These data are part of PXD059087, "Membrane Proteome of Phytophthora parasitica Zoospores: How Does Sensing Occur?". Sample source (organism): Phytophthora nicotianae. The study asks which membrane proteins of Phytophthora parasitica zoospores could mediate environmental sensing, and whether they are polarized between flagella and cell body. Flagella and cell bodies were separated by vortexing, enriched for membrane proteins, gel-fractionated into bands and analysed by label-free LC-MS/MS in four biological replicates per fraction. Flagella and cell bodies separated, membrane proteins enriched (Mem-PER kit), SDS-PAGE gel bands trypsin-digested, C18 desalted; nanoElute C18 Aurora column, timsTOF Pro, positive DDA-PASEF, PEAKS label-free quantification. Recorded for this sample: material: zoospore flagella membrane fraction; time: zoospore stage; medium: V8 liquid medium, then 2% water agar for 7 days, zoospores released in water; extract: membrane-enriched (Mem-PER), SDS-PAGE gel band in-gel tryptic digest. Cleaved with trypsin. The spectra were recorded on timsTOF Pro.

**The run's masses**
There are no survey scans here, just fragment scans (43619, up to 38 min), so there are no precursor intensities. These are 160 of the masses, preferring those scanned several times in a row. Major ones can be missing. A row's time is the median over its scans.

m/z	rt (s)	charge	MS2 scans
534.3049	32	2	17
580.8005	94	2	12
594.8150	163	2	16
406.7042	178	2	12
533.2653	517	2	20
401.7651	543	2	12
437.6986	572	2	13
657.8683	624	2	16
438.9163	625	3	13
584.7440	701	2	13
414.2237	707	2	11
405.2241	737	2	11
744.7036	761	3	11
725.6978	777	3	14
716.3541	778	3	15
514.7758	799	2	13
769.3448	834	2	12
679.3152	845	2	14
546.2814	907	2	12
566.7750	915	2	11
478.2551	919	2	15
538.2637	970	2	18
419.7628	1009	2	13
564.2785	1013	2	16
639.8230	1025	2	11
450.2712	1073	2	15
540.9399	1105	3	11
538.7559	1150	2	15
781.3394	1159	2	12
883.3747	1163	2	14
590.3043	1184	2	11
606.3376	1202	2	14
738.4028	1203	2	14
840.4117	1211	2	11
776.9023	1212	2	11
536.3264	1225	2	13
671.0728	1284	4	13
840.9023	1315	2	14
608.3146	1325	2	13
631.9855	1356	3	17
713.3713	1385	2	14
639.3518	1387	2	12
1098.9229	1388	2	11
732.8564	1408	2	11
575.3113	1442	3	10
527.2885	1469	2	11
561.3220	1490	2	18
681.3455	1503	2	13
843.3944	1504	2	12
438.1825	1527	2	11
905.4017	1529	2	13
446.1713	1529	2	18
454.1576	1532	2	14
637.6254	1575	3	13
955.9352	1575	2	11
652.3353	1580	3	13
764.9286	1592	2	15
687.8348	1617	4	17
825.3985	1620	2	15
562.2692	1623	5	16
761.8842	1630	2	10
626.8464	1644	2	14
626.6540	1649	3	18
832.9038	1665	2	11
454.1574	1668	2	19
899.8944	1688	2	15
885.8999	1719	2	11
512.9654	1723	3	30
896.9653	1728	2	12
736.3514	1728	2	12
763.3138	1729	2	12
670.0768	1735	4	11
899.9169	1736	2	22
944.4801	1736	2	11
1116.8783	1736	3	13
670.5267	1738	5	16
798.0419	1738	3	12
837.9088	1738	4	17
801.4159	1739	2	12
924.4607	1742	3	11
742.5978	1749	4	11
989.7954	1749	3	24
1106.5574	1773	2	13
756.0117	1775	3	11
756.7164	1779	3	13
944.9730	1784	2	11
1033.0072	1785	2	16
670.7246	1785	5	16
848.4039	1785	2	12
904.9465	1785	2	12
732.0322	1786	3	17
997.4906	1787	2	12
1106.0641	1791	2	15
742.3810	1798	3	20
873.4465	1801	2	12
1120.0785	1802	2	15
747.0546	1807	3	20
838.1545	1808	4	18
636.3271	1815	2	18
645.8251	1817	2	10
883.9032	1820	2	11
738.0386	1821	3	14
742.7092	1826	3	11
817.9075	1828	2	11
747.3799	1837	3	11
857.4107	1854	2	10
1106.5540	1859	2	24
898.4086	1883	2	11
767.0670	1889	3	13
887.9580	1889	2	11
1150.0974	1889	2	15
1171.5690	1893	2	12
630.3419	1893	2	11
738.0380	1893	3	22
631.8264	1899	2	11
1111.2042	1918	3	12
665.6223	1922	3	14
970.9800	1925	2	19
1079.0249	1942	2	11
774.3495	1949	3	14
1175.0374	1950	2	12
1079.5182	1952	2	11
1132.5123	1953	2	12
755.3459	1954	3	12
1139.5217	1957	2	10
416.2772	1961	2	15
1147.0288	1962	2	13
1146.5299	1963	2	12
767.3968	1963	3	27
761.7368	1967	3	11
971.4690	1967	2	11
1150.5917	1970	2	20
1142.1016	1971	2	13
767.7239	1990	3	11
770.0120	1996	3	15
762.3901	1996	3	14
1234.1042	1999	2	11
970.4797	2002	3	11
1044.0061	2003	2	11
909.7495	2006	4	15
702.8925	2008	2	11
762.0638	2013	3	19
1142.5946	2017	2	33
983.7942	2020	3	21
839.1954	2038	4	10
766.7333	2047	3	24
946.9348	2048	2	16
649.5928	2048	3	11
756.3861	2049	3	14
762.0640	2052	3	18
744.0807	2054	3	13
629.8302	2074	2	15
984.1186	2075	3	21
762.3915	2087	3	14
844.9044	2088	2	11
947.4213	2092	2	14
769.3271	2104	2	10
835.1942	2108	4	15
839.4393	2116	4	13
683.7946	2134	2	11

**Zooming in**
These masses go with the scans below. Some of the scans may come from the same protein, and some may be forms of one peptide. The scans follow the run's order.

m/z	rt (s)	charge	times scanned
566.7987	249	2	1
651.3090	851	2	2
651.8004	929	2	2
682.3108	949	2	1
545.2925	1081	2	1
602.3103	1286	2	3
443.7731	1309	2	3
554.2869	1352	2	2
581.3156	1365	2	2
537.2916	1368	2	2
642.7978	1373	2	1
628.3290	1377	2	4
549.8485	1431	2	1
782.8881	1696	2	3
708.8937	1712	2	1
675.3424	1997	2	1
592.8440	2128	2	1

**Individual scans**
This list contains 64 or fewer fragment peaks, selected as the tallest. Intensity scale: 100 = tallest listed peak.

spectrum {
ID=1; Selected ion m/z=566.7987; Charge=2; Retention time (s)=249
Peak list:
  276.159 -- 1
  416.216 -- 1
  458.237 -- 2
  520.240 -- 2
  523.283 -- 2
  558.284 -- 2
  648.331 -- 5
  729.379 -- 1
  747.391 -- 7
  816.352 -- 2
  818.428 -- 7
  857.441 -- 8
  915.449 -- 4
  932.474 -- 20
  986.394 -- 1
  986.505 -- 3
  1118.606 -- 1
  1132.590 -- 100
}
Call: SLNAVKEDEK
Estimated probability: 99%
Interpreted peaks:
y2: 276.159
y9(2+): 523.283
parent-NH3(2+): 558.284
y5: 648.331
y6-H2O: 729.379
y6: 747.391
y7: 818.428
b8: 857.441
y8-NH3: 915.449
y8: 932.474
parent: 1132.590

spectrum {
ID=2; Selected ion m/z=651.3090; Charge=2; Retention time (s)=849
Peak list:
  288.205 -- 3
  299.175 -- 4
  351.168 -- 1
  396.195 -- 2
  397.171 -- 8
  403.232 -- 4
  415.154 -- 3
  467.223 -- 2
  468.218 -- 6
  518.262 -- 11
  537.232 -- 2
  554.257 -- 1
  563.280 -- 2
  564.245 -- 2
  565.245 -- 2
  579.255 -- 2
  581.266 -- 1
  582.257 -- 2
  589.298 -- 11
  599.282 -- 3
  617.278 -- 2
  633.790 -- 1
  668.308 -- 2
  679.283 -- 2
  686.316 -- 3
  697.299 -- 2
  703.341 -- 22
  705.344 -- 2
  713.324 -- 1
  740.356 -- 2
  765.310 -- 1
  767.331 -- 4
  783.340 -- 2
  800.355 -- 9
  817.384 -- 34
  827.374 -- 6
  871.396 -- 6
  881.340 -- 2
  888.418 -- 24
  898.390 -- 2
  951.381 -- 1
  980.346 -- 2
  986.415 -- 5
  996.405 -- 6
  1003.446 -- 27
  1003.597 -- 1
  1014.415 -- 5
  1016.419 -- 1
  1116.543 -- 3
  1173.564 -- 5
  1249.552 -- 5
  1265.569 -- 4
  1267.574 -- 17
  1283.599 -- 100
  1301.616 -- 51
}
Call: QGLDANNADDLR
Estimated probability: 99%
Interpreted peaks:
y2: 288.205
b3: 299.175
b4-H2O: 396.195
b4-NH3: 397.171
y3: 403.232
b5-H2O: 467.223
b5-NH3: 468.218
y4: 518.262
b6-H2O: 581.266
b6-NH3: 582.257
y5: 589.298
b6: 599.282
y6-NH3: 686.316
y6: 703.341
b7: 713.324
b8-NH3: 767.331
y7-NH3: 800.355
y7: 817.384
y8-NH3: 871.396
y8: 888.418
y9-NH3: 986.415
b10-H2O: 996.405
y9: 1003.446
b10: 1014.415
y10: 1116.543
y11: 1173.564
parent: 1301.616

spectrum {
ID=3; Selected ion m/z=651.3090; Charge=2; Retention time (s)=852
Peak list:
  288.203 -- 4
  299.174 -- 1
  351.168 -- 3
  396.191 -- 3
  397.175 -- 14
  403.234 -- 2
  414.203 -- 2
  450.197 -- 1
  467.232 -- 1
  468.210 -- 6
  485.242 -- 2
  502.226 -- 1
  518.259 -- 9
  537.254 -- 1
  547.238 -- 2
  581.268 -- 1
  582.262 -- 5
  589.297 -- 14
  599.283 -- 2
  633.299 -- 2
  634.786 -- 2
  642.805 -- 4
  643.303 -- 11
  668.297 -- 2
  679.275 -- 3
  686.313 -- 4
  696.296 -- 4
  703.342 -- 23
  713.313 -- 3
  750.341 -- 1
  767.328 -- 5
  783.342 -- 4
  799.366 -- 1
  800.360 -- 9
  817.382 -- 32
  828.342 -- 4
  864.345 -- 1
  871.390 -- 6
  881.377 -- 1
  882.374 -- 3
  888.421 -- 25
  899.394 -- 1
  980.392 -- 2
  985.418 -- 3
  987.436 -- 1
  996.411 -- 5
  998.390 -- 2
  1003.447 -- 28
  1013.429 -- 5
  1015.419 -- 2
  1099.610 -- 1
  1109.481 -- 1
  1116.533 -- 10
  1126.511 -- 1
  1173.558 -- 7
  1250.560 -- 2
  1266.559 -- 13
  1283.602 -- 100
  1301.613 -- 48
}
The same precursor as scan 2 and at about the same time. Recurring here: scan 2's y4, y5, y6, y7, y8, y9, y10 and y11.
Call: QGLDANNADDLR
Estimated probability: 99%
Interpreted peaks:
y2: 288.203
b3: 299.174
b4-H2O: 396.191
b4-NH3: 397.175
y3: 403.234
b4: 414.203
b5-H2O: 467.232
b5-NH3: 468.210
b5: 485.242
y9(2+): 502.226
y4: 518.259
b6-H2O: 581.268
b6-NH3: 582.262
y5: 589.297
b6: 599.283
parent-NH3(2+): 642.805
y6-NH3: 686.313
b7-NH3: 696.296
y6: 703.342
b7: 713.313
b8-NH3: 767.328
y7-H2O: 799.366
y7-NH3: 800.360
y7: 817.382
y8-NH3: 871.390
b9-H2O: 881.377
b9-NH3: 882.374
y8: 888.421
b9: 899.394
b10-H2O: 996.411
y9: 1003.447
b11-H2O: 1109.481
y10: 1116.533
y11: 1173.558
parent: 1301.613

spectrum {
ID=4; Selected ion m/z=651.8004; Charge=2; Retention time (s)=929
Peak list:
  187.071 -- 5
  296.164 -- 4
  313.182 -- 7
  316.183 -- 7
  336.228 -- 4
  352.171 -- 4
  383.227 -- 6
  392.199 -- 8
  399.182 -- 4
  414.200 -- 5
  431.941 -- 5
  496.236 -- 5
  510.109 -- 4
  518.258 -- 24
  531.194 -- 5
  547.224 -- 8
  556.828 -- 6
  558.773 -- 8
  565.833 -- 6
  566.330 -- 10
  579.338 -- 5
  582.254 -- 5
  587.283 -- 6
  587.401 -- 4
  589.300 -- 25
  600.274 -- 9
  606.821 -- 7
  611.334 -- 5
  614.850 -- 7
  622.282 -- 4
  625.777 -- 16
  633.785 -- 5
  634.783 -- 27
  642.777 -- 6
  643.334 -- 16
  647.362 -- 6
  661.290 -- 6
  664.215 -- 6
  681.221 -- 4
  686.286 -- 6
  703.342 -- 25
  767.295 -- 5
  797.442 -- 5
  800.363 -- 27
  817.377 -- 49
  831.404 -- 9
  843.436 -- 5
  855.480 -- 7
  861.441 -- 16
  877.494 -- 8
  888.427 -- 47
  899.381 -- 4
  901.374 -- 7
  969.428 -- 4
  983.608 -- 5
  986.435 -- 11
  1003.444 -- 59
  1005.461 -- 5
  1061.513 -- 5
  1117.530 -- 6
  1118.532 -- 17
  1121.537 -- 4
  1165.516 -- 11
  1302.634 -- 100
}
Compared with scan 2, this peptide measures about 0.98 Da heavier. Recurring here: scan 2's y4, y5, y6, y7, y8 and y9. Shifted by that mass: scan 2's b6 to 600.274.
Call: Q[Deamidated]GLDANNADDLR
Estimated probability: 95%
Other contenders: QGLDANNADDLR isolated at M+1 [5%]
The 1 Da shift has two readings: isotope or deamidation.
Interpreted peaks for the first candidate:
b2: 187.071
y6(2+): 352.171
internal LDAN: 414.200
y4: 518.258
y10(2+): 558.773
b6-H2O: 582.254
y11(2+): 587.283
y5: 589.300
b6: 600.274
y6: 703.342
y7-NH3: 800.363
y7: 817.377
y8: 888.427
y9-NH3: 986.435
y9: 1003.444

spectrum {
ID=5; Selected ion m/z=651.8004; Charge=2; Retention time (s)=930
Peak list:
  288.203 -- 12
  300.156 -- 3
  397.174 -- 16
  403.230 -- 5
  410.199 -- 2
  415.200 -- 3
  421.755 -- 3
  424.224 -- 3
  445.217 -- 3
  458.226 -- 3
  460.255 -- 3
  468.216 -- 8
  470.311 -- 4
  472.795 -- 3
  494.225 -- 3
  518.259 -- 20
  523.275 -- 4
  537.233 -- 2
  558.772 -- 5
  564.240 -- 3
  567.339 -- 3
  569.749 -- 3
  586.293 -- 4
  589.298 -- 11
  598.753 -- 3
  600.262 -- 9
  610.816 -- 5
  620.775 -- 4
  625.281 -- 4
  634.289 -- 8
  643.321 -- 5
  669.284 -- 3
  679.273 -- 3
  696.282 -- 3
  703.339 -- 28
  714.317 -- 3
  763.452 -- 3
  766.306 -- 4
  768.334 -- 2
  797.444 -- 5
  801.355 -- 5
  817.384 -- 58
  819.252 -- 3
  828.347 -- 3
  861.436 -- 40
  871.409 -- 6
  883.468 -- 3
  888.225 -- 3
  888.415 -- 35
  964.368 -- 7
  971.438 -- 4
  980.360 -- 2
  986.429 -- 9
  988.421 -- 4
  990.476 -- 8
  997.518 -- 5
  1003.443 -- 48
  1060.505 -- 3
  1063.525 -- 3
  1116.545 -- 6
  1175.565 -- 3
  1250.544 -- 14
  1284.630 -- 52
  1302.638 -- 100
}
The same precursor as scan 4 and at about the same time. Shared peaks include scan 4's b6, y4, y5, y6, y7, y8, y9 and y10(2+).
Call: Q[Deamidated]GLDANNADDLR
Estimated probability: 98%
Interpreted peaks:
y2: 288.203
b3: 300.156
b4-H2O: 397.174
y3: 403.230
b5-H2O: 468.216
y4: 518.259
y10(2+): 558.772
y5: 589.298
b6: 600.262
b7-H2O: 696.282
y6: 703.339
b7: 714.317
y7: 817.384
y8: 888.415
y9-NH3: 986.429
y9: 1003.443
y10: 1116.545

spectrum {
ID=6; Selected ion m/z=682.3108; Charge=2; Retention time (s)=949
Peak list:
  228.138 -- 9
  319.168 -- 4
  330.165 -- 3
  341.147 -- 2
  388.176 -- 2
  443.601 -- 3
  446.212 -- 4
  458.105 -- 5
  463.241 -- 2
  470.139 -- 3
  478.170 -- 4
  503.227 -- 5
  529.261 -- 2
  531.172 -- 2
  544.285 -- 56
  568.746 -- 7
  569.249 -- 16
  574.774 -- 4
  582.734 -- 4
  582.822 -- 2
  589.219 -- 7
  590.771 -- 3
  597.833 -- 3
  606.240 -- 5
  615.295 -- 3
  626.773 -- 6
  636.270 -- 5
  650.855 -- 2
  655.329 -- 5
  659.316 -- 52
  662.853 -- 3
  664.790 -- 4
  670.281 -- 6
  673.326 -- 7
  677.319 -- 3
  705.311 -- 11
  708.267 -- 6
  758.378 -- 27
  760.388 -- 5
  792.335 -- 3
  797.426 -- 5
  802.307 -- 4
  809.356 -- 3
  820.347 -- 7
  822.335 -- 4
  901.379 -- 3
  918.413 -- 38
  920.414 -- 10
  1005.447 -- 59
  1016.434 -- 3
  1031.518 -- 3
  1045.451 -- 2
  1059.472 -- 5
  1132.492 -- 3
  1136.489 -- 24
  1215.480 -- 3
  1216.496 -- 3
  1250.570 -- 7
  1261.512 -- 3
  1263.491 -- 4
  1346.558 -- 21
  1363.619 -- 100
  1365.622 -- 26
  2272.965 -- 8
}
Call: INMSC[Carbamidomethyl]VDPQSGR
Estimated probability: 99%
Interpreted peaks:
b2: 228.138
y3: 319.168
y6(2+): 330.165
internal DPQ: 341.147
b4: 446.212
y9(2+): 503.227
y5: 544.285
y10(2+): 568.746
b5-NH3: 589.219
b5: 606.240
y6: 659.316
a6: 677.319
b6: 705.311
y7: 758.378
b7: 820.347
y8-NH3: 901.379
y8: 918.413
y9: 1005.447
b9: 1045.451
b10: 1132.492
y10: 1136.489
parent: 1363.619

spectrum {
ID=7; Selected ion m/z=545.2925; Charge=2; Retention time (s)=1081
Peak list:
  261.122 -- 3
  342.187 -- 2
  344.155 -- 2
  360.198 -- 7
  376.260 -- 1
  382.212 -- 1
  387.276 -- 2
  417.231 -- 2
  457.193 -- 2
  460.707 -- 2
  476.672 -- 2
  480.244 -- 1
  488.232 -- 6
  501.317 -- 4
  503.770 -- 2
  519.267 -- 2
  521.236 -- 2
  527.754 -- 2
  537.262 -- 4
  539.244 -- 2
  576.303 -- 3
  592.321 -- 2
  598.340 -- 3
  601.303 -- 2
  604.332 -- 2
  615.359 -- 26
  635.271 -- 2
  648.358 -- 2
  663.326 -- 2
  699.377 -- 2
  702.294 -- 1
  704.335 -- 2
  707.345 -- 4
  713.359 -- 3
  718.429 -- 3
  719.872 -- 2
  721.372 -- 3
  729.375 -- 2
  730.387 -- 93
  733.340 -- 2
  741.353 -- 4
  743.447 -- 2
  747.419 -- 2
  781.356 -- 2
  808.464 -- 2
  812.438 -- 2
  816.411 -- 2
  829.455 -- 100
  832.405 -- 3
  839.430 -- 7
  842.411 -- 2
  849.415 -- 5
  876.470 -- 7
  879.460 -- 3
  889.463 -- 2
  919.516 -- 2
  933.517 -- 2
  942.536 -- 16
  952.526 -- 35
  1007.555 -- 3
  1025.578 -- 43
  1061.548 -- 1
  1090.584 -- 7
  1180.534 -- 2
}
Call: M[Oxidation]LVDNNLVR
Estimated probability: 99%
Interpreted peaks:
b2: 261.122
b3-H2O: 342.187
b3: 360.198
y3: 387.276
y4: 501.317
y5-NH3: 598.340
y5: 615.359
y6-NH3: 713.359
y6: 730.387
y7-NH3: 812.438
y7: 829.455
y8: 942.536

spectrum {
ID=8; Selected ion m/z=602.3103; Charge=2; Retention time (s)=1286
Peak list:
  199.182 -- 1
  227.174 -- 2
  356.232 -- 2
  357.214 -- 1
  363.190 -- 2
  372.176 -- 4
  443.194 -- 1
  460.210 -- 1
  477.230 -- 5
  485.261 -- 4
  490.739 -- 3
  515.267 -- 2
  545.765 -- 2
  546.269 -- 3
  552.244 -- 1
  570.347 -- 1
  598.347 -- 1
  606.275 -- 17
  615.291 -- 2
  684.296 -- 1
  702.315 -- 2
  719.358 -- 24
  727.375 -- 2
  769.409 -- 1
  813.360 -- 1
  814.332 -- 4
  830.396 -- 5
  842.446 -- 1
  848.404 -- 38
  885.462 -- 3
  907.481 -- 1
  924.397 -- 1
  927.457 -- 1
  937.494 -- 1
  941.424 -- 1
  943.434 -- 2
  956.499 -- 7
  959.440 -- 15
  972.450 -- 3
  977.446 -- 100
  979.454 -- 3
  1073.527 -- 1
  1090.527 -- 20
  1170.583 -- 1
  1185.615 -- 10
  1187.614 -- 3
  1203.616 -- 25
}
Call: LLEELENSEK
Estimated probability: 99%
Interpreted peaks:
a2: 199.182
b2: 227.174
y3: 363.190
internal LEE: 372.176
y4-NH3: 460.210
y4: 477.230
b4: 485.261
y9(2+): 545.765
a5: 570.347
b5: 598.347
y5: 606.275
y6: 719.358
b6: 727.375
y7-H2O: 830.396
y7: 848.404
y8-H2O: 959.440
y8: 977.446
y9: 1090.527
parent: 1203.616

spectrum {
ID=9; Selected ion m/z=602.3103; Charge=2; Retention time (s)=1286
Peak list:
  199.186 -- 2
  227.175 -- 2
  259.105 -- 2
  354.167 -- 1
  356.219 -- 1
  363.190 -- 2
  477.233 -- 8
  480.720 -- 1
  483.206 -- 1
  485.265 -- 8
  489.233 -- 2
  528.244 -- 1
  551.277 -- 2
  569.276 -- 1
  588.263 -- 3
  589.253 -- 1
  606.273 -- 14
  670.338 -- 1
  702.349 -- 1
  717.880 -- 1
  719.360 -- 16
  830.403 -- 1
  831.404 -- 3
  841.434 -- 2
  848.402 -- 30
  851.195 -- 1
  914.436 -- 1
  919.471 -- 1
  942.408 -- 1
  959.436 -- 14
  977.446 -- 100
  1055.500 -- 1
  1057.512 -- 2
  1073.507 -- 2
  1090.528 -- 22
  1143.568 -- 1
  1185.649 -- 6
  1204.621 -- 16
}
Same precursor as scan 8 and at about the same time. The peaks in common include that scan's b4, y3, y4, y5, y6, y7, y8 and y9.
Call: LLEELENSEK
Estimated probability: 99%
Interpreted peaks:
b2: 227.175
b3: 356.219
y3: 363.190
y4: 477.233
y8-NH3(2+): 480.720
b4: 485.265
y8(2+): 489.233
y5-H2O: 588.263
y5-NH3: 589.253
y5: 606.273
y6: 719.360
y7-H2O: 830.403
b7: 841.434
y7: 848.402
y8-H2O: 959.436
y8: 977.446
b9: 1057.512
y9-NH3: 1073.507
y9: 1090.528

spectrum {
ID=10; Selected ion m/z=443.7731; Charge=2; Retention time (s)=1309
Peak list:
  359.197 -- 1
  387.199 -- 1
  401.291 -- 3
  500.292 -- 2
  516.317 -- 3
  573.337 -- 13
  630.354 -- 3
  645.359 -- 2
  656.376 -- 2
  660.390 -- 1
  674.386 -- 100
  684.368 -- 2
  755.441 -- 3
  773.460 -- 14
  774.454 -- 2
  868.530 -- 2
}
Call: LVTGDLIR
Estimated probability: 99%
Interpreted peaks:
y3: 401.291
y4: 516.317
y5: 573.337
y6-H2O: 656.376
y6: 674.386
y7-H2O: 755.441
y7: 773.460

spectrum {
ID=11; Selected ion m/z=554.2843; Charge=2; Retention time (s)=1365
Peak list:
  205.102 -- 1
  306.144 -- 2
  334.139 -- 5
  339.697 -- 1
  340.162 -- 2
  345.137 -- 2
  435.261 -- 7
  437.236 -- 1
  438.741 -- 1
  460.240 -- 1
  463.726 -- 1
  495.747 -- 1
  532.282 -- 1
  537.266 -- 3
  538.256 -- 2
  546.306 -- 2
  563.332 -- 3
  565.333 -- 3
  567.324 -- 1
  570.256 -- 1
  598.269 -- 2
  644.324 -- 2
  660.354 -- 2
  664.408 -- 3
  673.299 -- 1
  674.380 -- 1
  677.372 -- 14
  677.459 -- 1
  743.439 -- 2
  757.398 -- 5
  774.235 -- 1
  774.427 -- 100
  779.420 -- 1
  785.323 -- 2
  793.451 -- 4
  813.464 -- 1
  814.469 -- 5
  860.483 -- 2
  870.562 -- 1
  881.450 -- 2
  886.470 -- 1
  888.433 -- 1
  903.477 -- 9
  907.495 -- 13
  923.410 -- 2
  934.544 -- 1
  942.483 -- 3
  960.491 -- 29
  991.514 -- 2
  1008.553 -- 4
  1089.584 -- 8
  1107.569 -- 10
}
Call: FGEPNQFIR
Estimated probability: 99%
Interpreted peaks:
a3: 306.144
b3: 334.139
internal PNQ: 340.162
y4-NH3: 546.306
y4: 563.332
y5-NH3: 660.354
b6: 673.299
y5: 677.372
y6-NH3: 757.398
y6: 774.427
y7: 903.477
y8-H2O: 942.483
y8: 960.491
Likely interfering peptide: VTNEVFALSK, 2+, precursor 554.31. Ions: y5 565.333, y6 664.408, y7 793.451, y8 907.495

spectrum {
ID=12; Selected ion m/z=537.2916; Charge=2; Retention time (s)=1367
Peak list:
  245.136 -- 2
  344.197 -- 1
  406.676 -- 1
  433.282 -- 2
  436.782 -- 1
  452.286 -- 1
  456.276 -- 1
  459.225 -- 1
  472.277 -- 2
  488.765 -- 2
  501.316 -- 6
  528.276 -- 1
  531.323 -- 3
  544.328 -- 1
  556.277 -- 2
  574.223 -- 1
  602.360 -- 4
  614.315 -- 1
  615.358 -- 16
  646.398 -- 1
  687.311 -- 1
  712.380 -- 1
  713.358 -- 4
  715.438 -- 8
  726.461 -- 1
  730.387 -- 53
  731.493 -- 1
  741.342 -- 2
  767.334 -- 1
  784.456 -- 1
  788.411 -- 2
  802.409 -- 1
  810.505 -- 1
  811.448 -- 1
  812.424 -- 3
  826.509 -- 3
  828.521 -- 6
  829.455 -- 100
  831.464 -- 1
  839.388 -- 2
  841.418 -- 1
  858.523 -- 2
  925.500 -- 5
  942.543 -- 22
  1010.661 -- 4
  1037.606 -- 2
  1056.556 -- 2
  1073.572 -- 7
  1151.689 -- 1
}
Compared with scan 7, this peptide measures about 16.00 Da lighter. Shared peaks include that scan's y4, y5, y6, y7 and y8. Shifted by that mass: that scan's b3 to 344.197.
Call: MLVDNNLVR
Estimated probability: 99%
Interpreted peaks:
b2: 245.136
b3: 344.197
b4: 459.225
y4: 501.316
y5: 615.358
b6: 687.311
y6-H2O: 712.380
y6-NH3: 713.358
y6: 730.387
y7-H2O: 811.448
y7-NH3: 812.424
y7: 829.455
y8-NH3: 925.500
y8: 942.543

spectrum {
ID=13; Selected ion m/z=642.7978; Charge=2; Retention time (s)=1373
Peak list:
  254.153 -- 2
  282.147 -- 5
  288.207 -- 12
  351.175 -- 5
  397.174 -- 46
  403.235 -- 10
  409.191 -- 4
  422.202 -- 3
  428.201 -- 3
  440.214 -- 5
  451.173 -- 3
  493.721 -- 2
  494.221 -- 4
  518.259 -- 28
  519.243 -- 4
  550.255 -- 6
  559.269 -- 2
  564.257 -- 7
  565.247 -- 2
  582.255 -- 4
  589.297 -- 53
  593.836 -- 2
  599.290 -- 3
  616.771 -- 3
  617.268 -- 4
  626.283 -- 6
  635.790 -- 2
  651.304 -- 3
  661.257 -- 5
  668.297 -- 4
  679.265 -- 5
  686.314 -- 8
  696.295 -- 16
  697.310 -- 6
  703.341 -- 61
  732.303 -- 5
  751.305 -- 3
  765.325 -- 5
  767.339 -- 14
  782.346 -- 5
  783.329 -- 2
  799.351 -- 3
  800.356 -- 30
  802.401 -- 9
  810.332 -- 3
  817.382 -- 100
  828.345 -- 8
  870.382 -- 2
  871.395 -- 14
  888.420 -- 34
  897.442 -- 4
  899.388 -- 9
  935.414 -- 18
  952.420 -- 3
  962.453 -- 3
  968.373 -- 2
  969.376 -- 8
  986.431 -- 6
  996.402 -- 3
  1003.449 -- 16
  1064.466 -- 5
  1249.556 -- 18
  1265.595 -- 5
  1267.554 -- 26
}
Relative to scan 2, the neutral mass is about 17.02 Da lighter. Recurring here: scan 2's y2, y3, y4, y5, y6, y7, y8 and y9. Shifted by that mass: that scan's b3 to 282.147, b6 to 582.255, b7 to 696.295.
Call: [Gln->pyro-Glu]-QGLDANNADDLR
Estimated probability: 99%
Interpreted peaks:
a3: 254.153
b3: 282.147
y2: 288.207
b4: 397.174
y3: 403.235
y7(2+): 409.191
y9-NH3(2+): 493.721
y4: 518.259
y10-NH3(2+): 550.255
b6: 582.255
y5: 589.297
b7-NH3: 679.265
y6-NH3: 686.314
b7: 696.295
y6: 703.341
b8: 767.339
y7-NH3: 800.356
y7: 817.382
y8-NH3: 871.395
y8: 888.420
y9-NH3: 986.431
y9: 1003.449

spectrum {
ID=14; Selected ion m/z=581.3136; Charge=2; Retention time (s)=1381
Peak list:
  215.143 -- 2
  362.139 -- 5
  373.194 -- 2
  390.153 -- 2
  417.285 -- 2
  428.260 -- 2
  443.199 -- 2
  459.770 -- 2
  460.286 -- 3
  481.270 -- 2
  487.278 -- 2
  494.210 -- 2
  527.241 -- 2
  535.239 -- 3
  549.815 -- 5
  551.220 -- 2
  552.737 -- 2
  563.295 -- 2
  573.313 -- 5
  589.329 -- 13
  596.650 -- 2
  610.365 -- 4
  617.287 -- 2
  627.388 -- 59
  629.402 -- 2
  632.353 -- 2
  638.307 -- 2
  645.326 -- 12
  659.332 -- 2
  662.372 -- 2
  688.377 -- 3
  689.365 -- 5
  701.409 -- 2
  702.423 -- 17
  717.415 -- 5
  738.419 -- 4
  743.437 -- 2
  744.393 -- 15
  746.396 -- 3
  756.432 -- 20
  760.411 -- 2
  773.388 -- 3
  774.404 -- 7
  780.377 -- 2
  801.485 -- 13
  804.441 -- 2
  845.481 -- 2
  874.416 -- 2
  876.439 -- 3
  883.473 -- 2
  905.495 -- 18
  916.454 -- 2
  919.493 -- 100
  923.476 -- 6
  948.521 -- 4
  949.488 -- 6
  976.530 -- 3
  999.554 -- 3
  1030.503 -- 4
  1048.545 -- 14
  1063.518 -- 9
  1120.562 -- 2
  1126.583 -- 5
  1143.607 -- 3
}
Call: LEYEPNLGVK
Estimated probability: 99%
Interpreted peaks:
a2: 215.143
b4: 535.239
y6-NH3: 610.365
y6: 627.388
y7-H2O: 738.419
y7: 756.432
b8: 916.454
y8: 919.493
y9-H2O: 1030.503
y9: 1048.545
Likely interfering peptide: VDM[Oxidation]VIESVVR, 2+, precursor 581.81. Ions: b3 362.139, y6 702.423, y7 801.485, y8 948.521

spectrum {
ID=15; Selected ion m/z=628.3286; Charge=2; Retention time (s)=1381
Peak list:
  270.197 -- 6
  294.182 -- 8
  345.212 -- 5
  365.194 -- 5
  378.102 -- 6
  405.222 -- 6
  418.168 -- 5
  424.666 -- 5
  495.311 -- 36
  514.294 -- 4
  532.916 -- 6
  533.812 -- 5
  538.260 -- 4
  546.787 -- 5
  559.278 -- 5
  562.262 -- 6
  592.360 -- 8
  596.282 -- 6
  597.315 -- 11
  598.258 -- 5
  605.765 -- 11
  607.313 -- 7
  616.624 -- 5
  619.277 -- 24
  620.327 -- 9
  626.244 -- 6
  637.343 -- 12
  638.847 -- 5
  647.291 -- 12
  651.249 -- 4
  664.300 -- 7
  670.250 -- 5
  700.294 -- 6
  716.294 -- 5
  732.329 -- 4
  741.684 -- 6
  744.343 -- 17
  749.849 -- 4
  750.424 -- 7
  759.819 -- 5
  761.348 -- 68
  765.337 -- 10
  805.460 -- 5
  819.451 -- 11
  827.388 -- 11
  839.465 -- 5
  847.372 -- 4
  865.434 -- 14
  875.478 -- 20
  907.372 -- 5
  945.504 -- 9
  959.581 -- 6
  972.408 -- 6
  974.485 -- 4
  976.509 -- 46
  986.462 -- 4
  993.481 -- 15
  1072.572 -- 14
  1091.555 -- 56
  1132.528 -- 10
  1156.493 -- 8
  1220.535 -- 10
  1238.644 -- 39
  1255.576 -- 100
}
Call: RLPQPPEGTNF
Estimated probability: 99%
Interpreted peaks:
b2: 270.197
b6(2+): 345.212
b4: 495.311
b5: 592.360
y6: 664.300
y7: 761.348
b8: 875.478
b9: 976.509
y9: 986.462
b10-H2O: 1072.572

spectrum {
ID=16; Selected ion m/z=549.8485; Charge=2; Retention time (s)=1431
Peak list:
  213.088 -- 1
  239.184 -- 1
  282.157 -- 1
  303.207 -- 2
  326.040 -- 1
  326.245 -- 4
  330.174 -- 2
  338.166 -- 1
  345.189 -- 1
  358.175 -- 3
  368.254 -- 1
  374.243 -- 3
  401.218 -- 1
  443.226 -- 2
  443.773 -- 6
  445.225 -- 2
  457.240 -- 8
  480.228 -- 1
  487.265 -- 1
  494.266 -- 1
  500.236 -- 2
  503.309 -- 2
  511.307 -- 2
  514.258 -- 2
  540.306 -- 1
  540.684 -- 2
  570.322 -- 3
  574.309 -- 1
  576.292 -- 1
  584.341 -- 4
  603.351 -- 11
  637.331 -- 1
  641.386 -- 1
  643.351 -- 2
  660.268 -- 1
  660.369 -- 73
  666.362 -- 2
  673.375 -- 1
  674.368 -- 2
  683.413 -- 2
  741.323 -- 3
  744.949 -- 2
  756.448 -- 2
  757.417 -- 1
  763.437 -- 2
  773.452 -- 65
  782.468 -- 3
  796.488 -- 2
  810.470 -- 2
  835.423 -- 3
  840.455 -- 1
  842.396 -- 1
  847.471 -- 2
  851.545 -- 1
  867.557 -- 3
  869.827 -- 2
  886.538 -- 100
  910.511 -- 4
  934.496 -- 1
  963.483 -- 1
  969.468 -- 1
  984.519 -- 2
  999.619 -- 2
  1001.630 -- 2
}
Call: VIIIGTQAVGK
Estimated probability: 99%
Interpreted peaks:
y3: 303.207
b3: 326.245
internal GTQA: 358.175
y4: 374.243
y9(2+): 443.773
y6: 603.351
y7-NH3: 643.351
y7: 660.369
y8: 773.452
b8: 796.488
y9: 886.538
y10: 999.619

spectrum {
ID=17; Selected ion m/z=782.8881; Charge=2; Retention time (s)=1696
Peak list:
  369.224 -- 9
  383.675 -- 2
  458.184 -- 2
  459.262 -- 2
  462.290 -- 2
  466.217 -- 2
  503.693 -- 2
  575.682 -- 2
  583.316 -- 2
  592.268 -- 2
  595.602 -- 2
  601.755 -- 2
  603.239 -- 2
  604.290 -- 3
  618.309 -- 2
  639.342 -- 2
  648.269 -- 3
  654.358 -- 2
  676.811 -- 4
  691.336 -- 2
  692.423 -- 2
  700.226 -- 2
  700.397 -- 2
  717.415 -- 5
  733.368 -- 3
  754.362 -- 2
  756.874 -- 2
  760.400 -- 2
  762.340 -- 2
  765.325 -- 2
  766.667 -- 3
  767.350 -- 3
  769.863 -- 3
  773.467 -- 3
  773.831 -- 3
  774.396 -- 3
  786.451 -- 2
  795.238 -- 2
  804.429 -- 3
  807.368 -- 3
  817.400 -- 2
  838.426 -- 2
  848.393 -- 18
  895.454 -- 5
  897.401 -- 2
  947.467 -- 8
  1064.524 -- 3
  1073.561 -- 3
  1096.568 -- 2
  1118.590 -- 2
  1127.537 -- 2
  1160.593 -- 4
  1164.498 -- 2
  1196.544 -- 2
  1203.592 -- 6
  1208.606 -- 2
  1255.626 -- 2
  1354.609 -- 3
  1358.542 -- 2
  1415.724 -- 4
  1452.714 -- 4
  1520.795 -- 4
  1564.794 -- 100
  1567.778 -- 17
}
Call: no reliable match

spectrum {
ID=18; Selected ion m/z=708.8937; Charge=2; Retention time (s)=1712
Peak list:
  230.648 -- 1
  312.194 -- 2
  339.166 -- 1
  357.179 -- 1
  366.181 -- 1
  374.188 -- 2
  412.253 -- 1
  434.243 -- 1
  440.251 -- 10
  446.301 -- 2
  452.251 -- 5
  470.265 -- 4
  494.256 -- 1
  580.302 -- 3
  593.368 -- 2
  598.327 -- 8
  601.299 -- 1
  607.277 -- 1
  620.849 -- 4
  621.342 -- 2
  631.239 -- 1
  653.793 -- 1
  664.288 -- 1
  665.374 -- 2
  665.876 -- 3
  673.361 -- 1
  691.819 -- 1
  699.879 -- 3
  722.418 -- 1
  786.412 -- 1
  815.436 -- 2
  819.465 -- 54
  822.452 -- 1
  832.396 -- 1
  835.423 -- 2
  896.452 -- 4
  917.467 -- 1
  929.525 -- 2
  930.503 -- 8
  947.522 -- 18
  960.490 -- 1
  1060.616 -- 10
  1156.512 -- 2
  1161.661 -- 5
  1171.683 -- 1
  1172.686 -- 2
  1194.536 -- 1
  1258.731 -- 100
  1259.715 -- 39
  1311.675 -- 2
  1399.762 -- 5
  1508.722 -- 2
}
Call: SAPTLQPEFVTVK
Estimated probability: 99%
Interpreted peaks:
internal PTL: 312.194
b4-H2O: 339.166
b4: 357.179
internal PTLQ: 440.251
y4: 446.301
b5-H2O: 452.251
b5: 470.265
b6-H2O: 580.302
y5: 593.368
b6: 598.327
y11-H2O(2+): 620.849
y11-NH3(2+): 621.342
y12(2+): 665.374
internal PEFVTV: 673.361
parent-H2O(2+): 699.879
y6: 722.418
y7: 819.465
y8-H2O: 929.525
y8-NH3: 930.503
y8: 947.522
y9: 1060.616
y10: 1161.661
y11: 1258.731

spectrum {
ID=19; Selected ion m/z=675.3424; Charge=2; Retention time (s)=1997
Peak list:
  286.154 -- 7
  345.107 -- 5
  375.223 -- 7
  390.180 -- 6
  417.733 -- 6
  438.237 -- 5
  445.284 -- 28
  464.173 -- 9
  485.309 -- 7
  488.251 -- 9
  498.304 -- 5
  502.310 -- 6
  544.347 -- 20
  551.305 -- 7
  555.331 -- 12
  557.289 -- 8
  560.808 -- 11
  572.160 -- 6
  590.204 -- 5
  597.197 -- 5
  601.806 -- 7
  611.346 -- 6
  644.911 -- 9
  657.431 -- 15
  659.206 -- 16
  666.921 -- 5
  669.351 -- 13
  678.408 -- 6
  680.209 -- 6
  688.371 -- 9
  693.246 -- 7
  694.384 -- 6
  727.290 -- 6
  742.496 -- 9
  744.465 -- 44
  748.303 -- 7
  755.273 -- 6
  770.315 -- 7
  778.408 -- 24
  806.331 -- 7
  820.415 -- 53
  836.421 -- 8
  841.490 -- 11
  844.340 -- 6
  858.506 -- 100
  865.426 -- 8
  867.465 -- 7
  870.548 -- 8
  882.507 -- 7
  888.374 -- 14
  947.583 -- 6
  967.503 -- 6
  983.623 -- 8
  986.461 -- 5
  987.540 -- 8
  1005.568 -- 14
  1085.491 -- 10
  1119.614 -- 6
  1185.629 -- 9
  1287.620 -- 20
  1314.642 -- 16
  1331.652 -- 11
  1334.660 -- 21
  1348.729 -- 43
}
Call: DDNFNSIVNAIK
Estimated probability: 99%
Interpreted peaks:
b3: 345.107
y4: 445.284
y5: 544.347
y10-H2O(2+): 551.305
y6: 657.431
b6: 693.246
y7: 744.465
b7: 806.331
y8-NH3: 841.490
y8: 858.506
b8-NH3: 888.374
y9: 1005.568
y10: 1119.614

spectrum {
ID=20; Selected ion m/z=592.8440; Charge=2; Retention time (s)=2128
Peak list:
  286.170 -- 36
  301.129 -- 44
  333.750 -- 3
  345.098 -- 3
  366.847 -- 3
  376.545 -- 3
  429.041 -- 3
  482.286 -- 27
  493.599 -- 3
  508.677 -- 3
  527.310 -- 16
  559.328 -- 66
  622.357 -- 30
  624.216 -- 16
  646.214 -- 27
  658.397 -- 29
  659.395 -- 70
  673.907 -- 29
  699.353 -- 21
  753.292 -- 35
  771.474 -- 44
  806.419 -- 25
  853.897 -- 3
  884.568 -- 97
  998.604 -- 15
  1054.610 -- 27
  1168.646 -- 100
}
Call: WNLLVGDIVR
Estimated probability: 99%
Interpreted peaks:
b2: 301.129
b4: 527.310
y5: 559.328
y6: 658.397
y7: 771.474
y8: 884.568
y9: 998.604

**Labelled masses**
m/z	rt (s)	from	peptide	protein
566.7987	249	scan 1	SLNAVKEDEK	Calcium-transporting ATPase (W2M4E3)
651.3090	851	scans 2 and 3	QGLDANNADDLR	Calcium-transporting ATPase (W2M4E3)
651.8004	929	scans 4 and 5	Q[Deamidated]GLDANNADDLR	Calcium-transporting ATPase (W2M4E3)
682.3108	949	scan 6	INMSC[Carbamidomethyl]VDPQSGR	Adhesin protein (W2IWR9)
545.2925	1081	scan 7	M[Oxidation]LVDNNLVR	Calcium-transporting ATPase (W2M4E3)
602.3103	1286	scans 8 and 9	LLEELENSEK	Adhesin protein (W2IWR9)
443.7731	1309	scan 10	LVTGDLIR	Calcium-transporting ATPase (W2M4E3)
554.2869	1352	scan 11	FGEPNQFIR	Uncharacterized protein (W2HU33)
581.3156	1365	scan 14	LEYEPNLGVK	Uncharacterized protein (W2HU33)
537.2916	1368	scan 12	MLVDNNLVR	Calcium-transporting ATPase (W2M4E3)
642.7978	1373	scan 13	[Gln->pyro-Glu]-QGLDANNADDLR	Calcium-transporting ATPase (W2M4E3)
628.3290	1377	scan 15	RLPQPPEGTNF	Adhesin protein (W2IWR9)
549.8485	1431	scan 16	VIIIGTQAVGK	Uncharacterized protein (W2HU33)
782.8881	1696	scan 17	not assigned	-
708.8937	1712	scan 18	SAPTLQPEFVTVK	Uncharacterized protein (W2HU33)
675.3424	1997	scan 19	DDNFNSIVNAIK	Calcium-transporting ATPase (W2M4E3)
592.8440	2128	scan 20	WNLLVGDIVR	Calcium-transporting ATPase (W2M4E3)

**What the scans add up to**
- Scans 1, 2, 3, 4, 5, 7, 10, 12, 13, 19 and 20: 6 peptides of Calcium-transporting ATPase (L914_21162, W2M4E3). These scans cover residues 5-12, 44-55, 142-151, 166-175, 386-394 and 765-776 of its 1059 residues.
- Scans 6, 8, 9 and 15: 3 peptides of Adhesin protein (AM587_10016383, W2IWR9). These scans cover residues 17-26, 88-99 and 135-145 of its 145 residues.
- Scans 11, 14, 16 and 18: 4 peptides of Uncharacterized protein (L916_20768, W2HU33). These scans cover residues 24-34, 51-63, 71-79 and 259-268 of its 315 residues.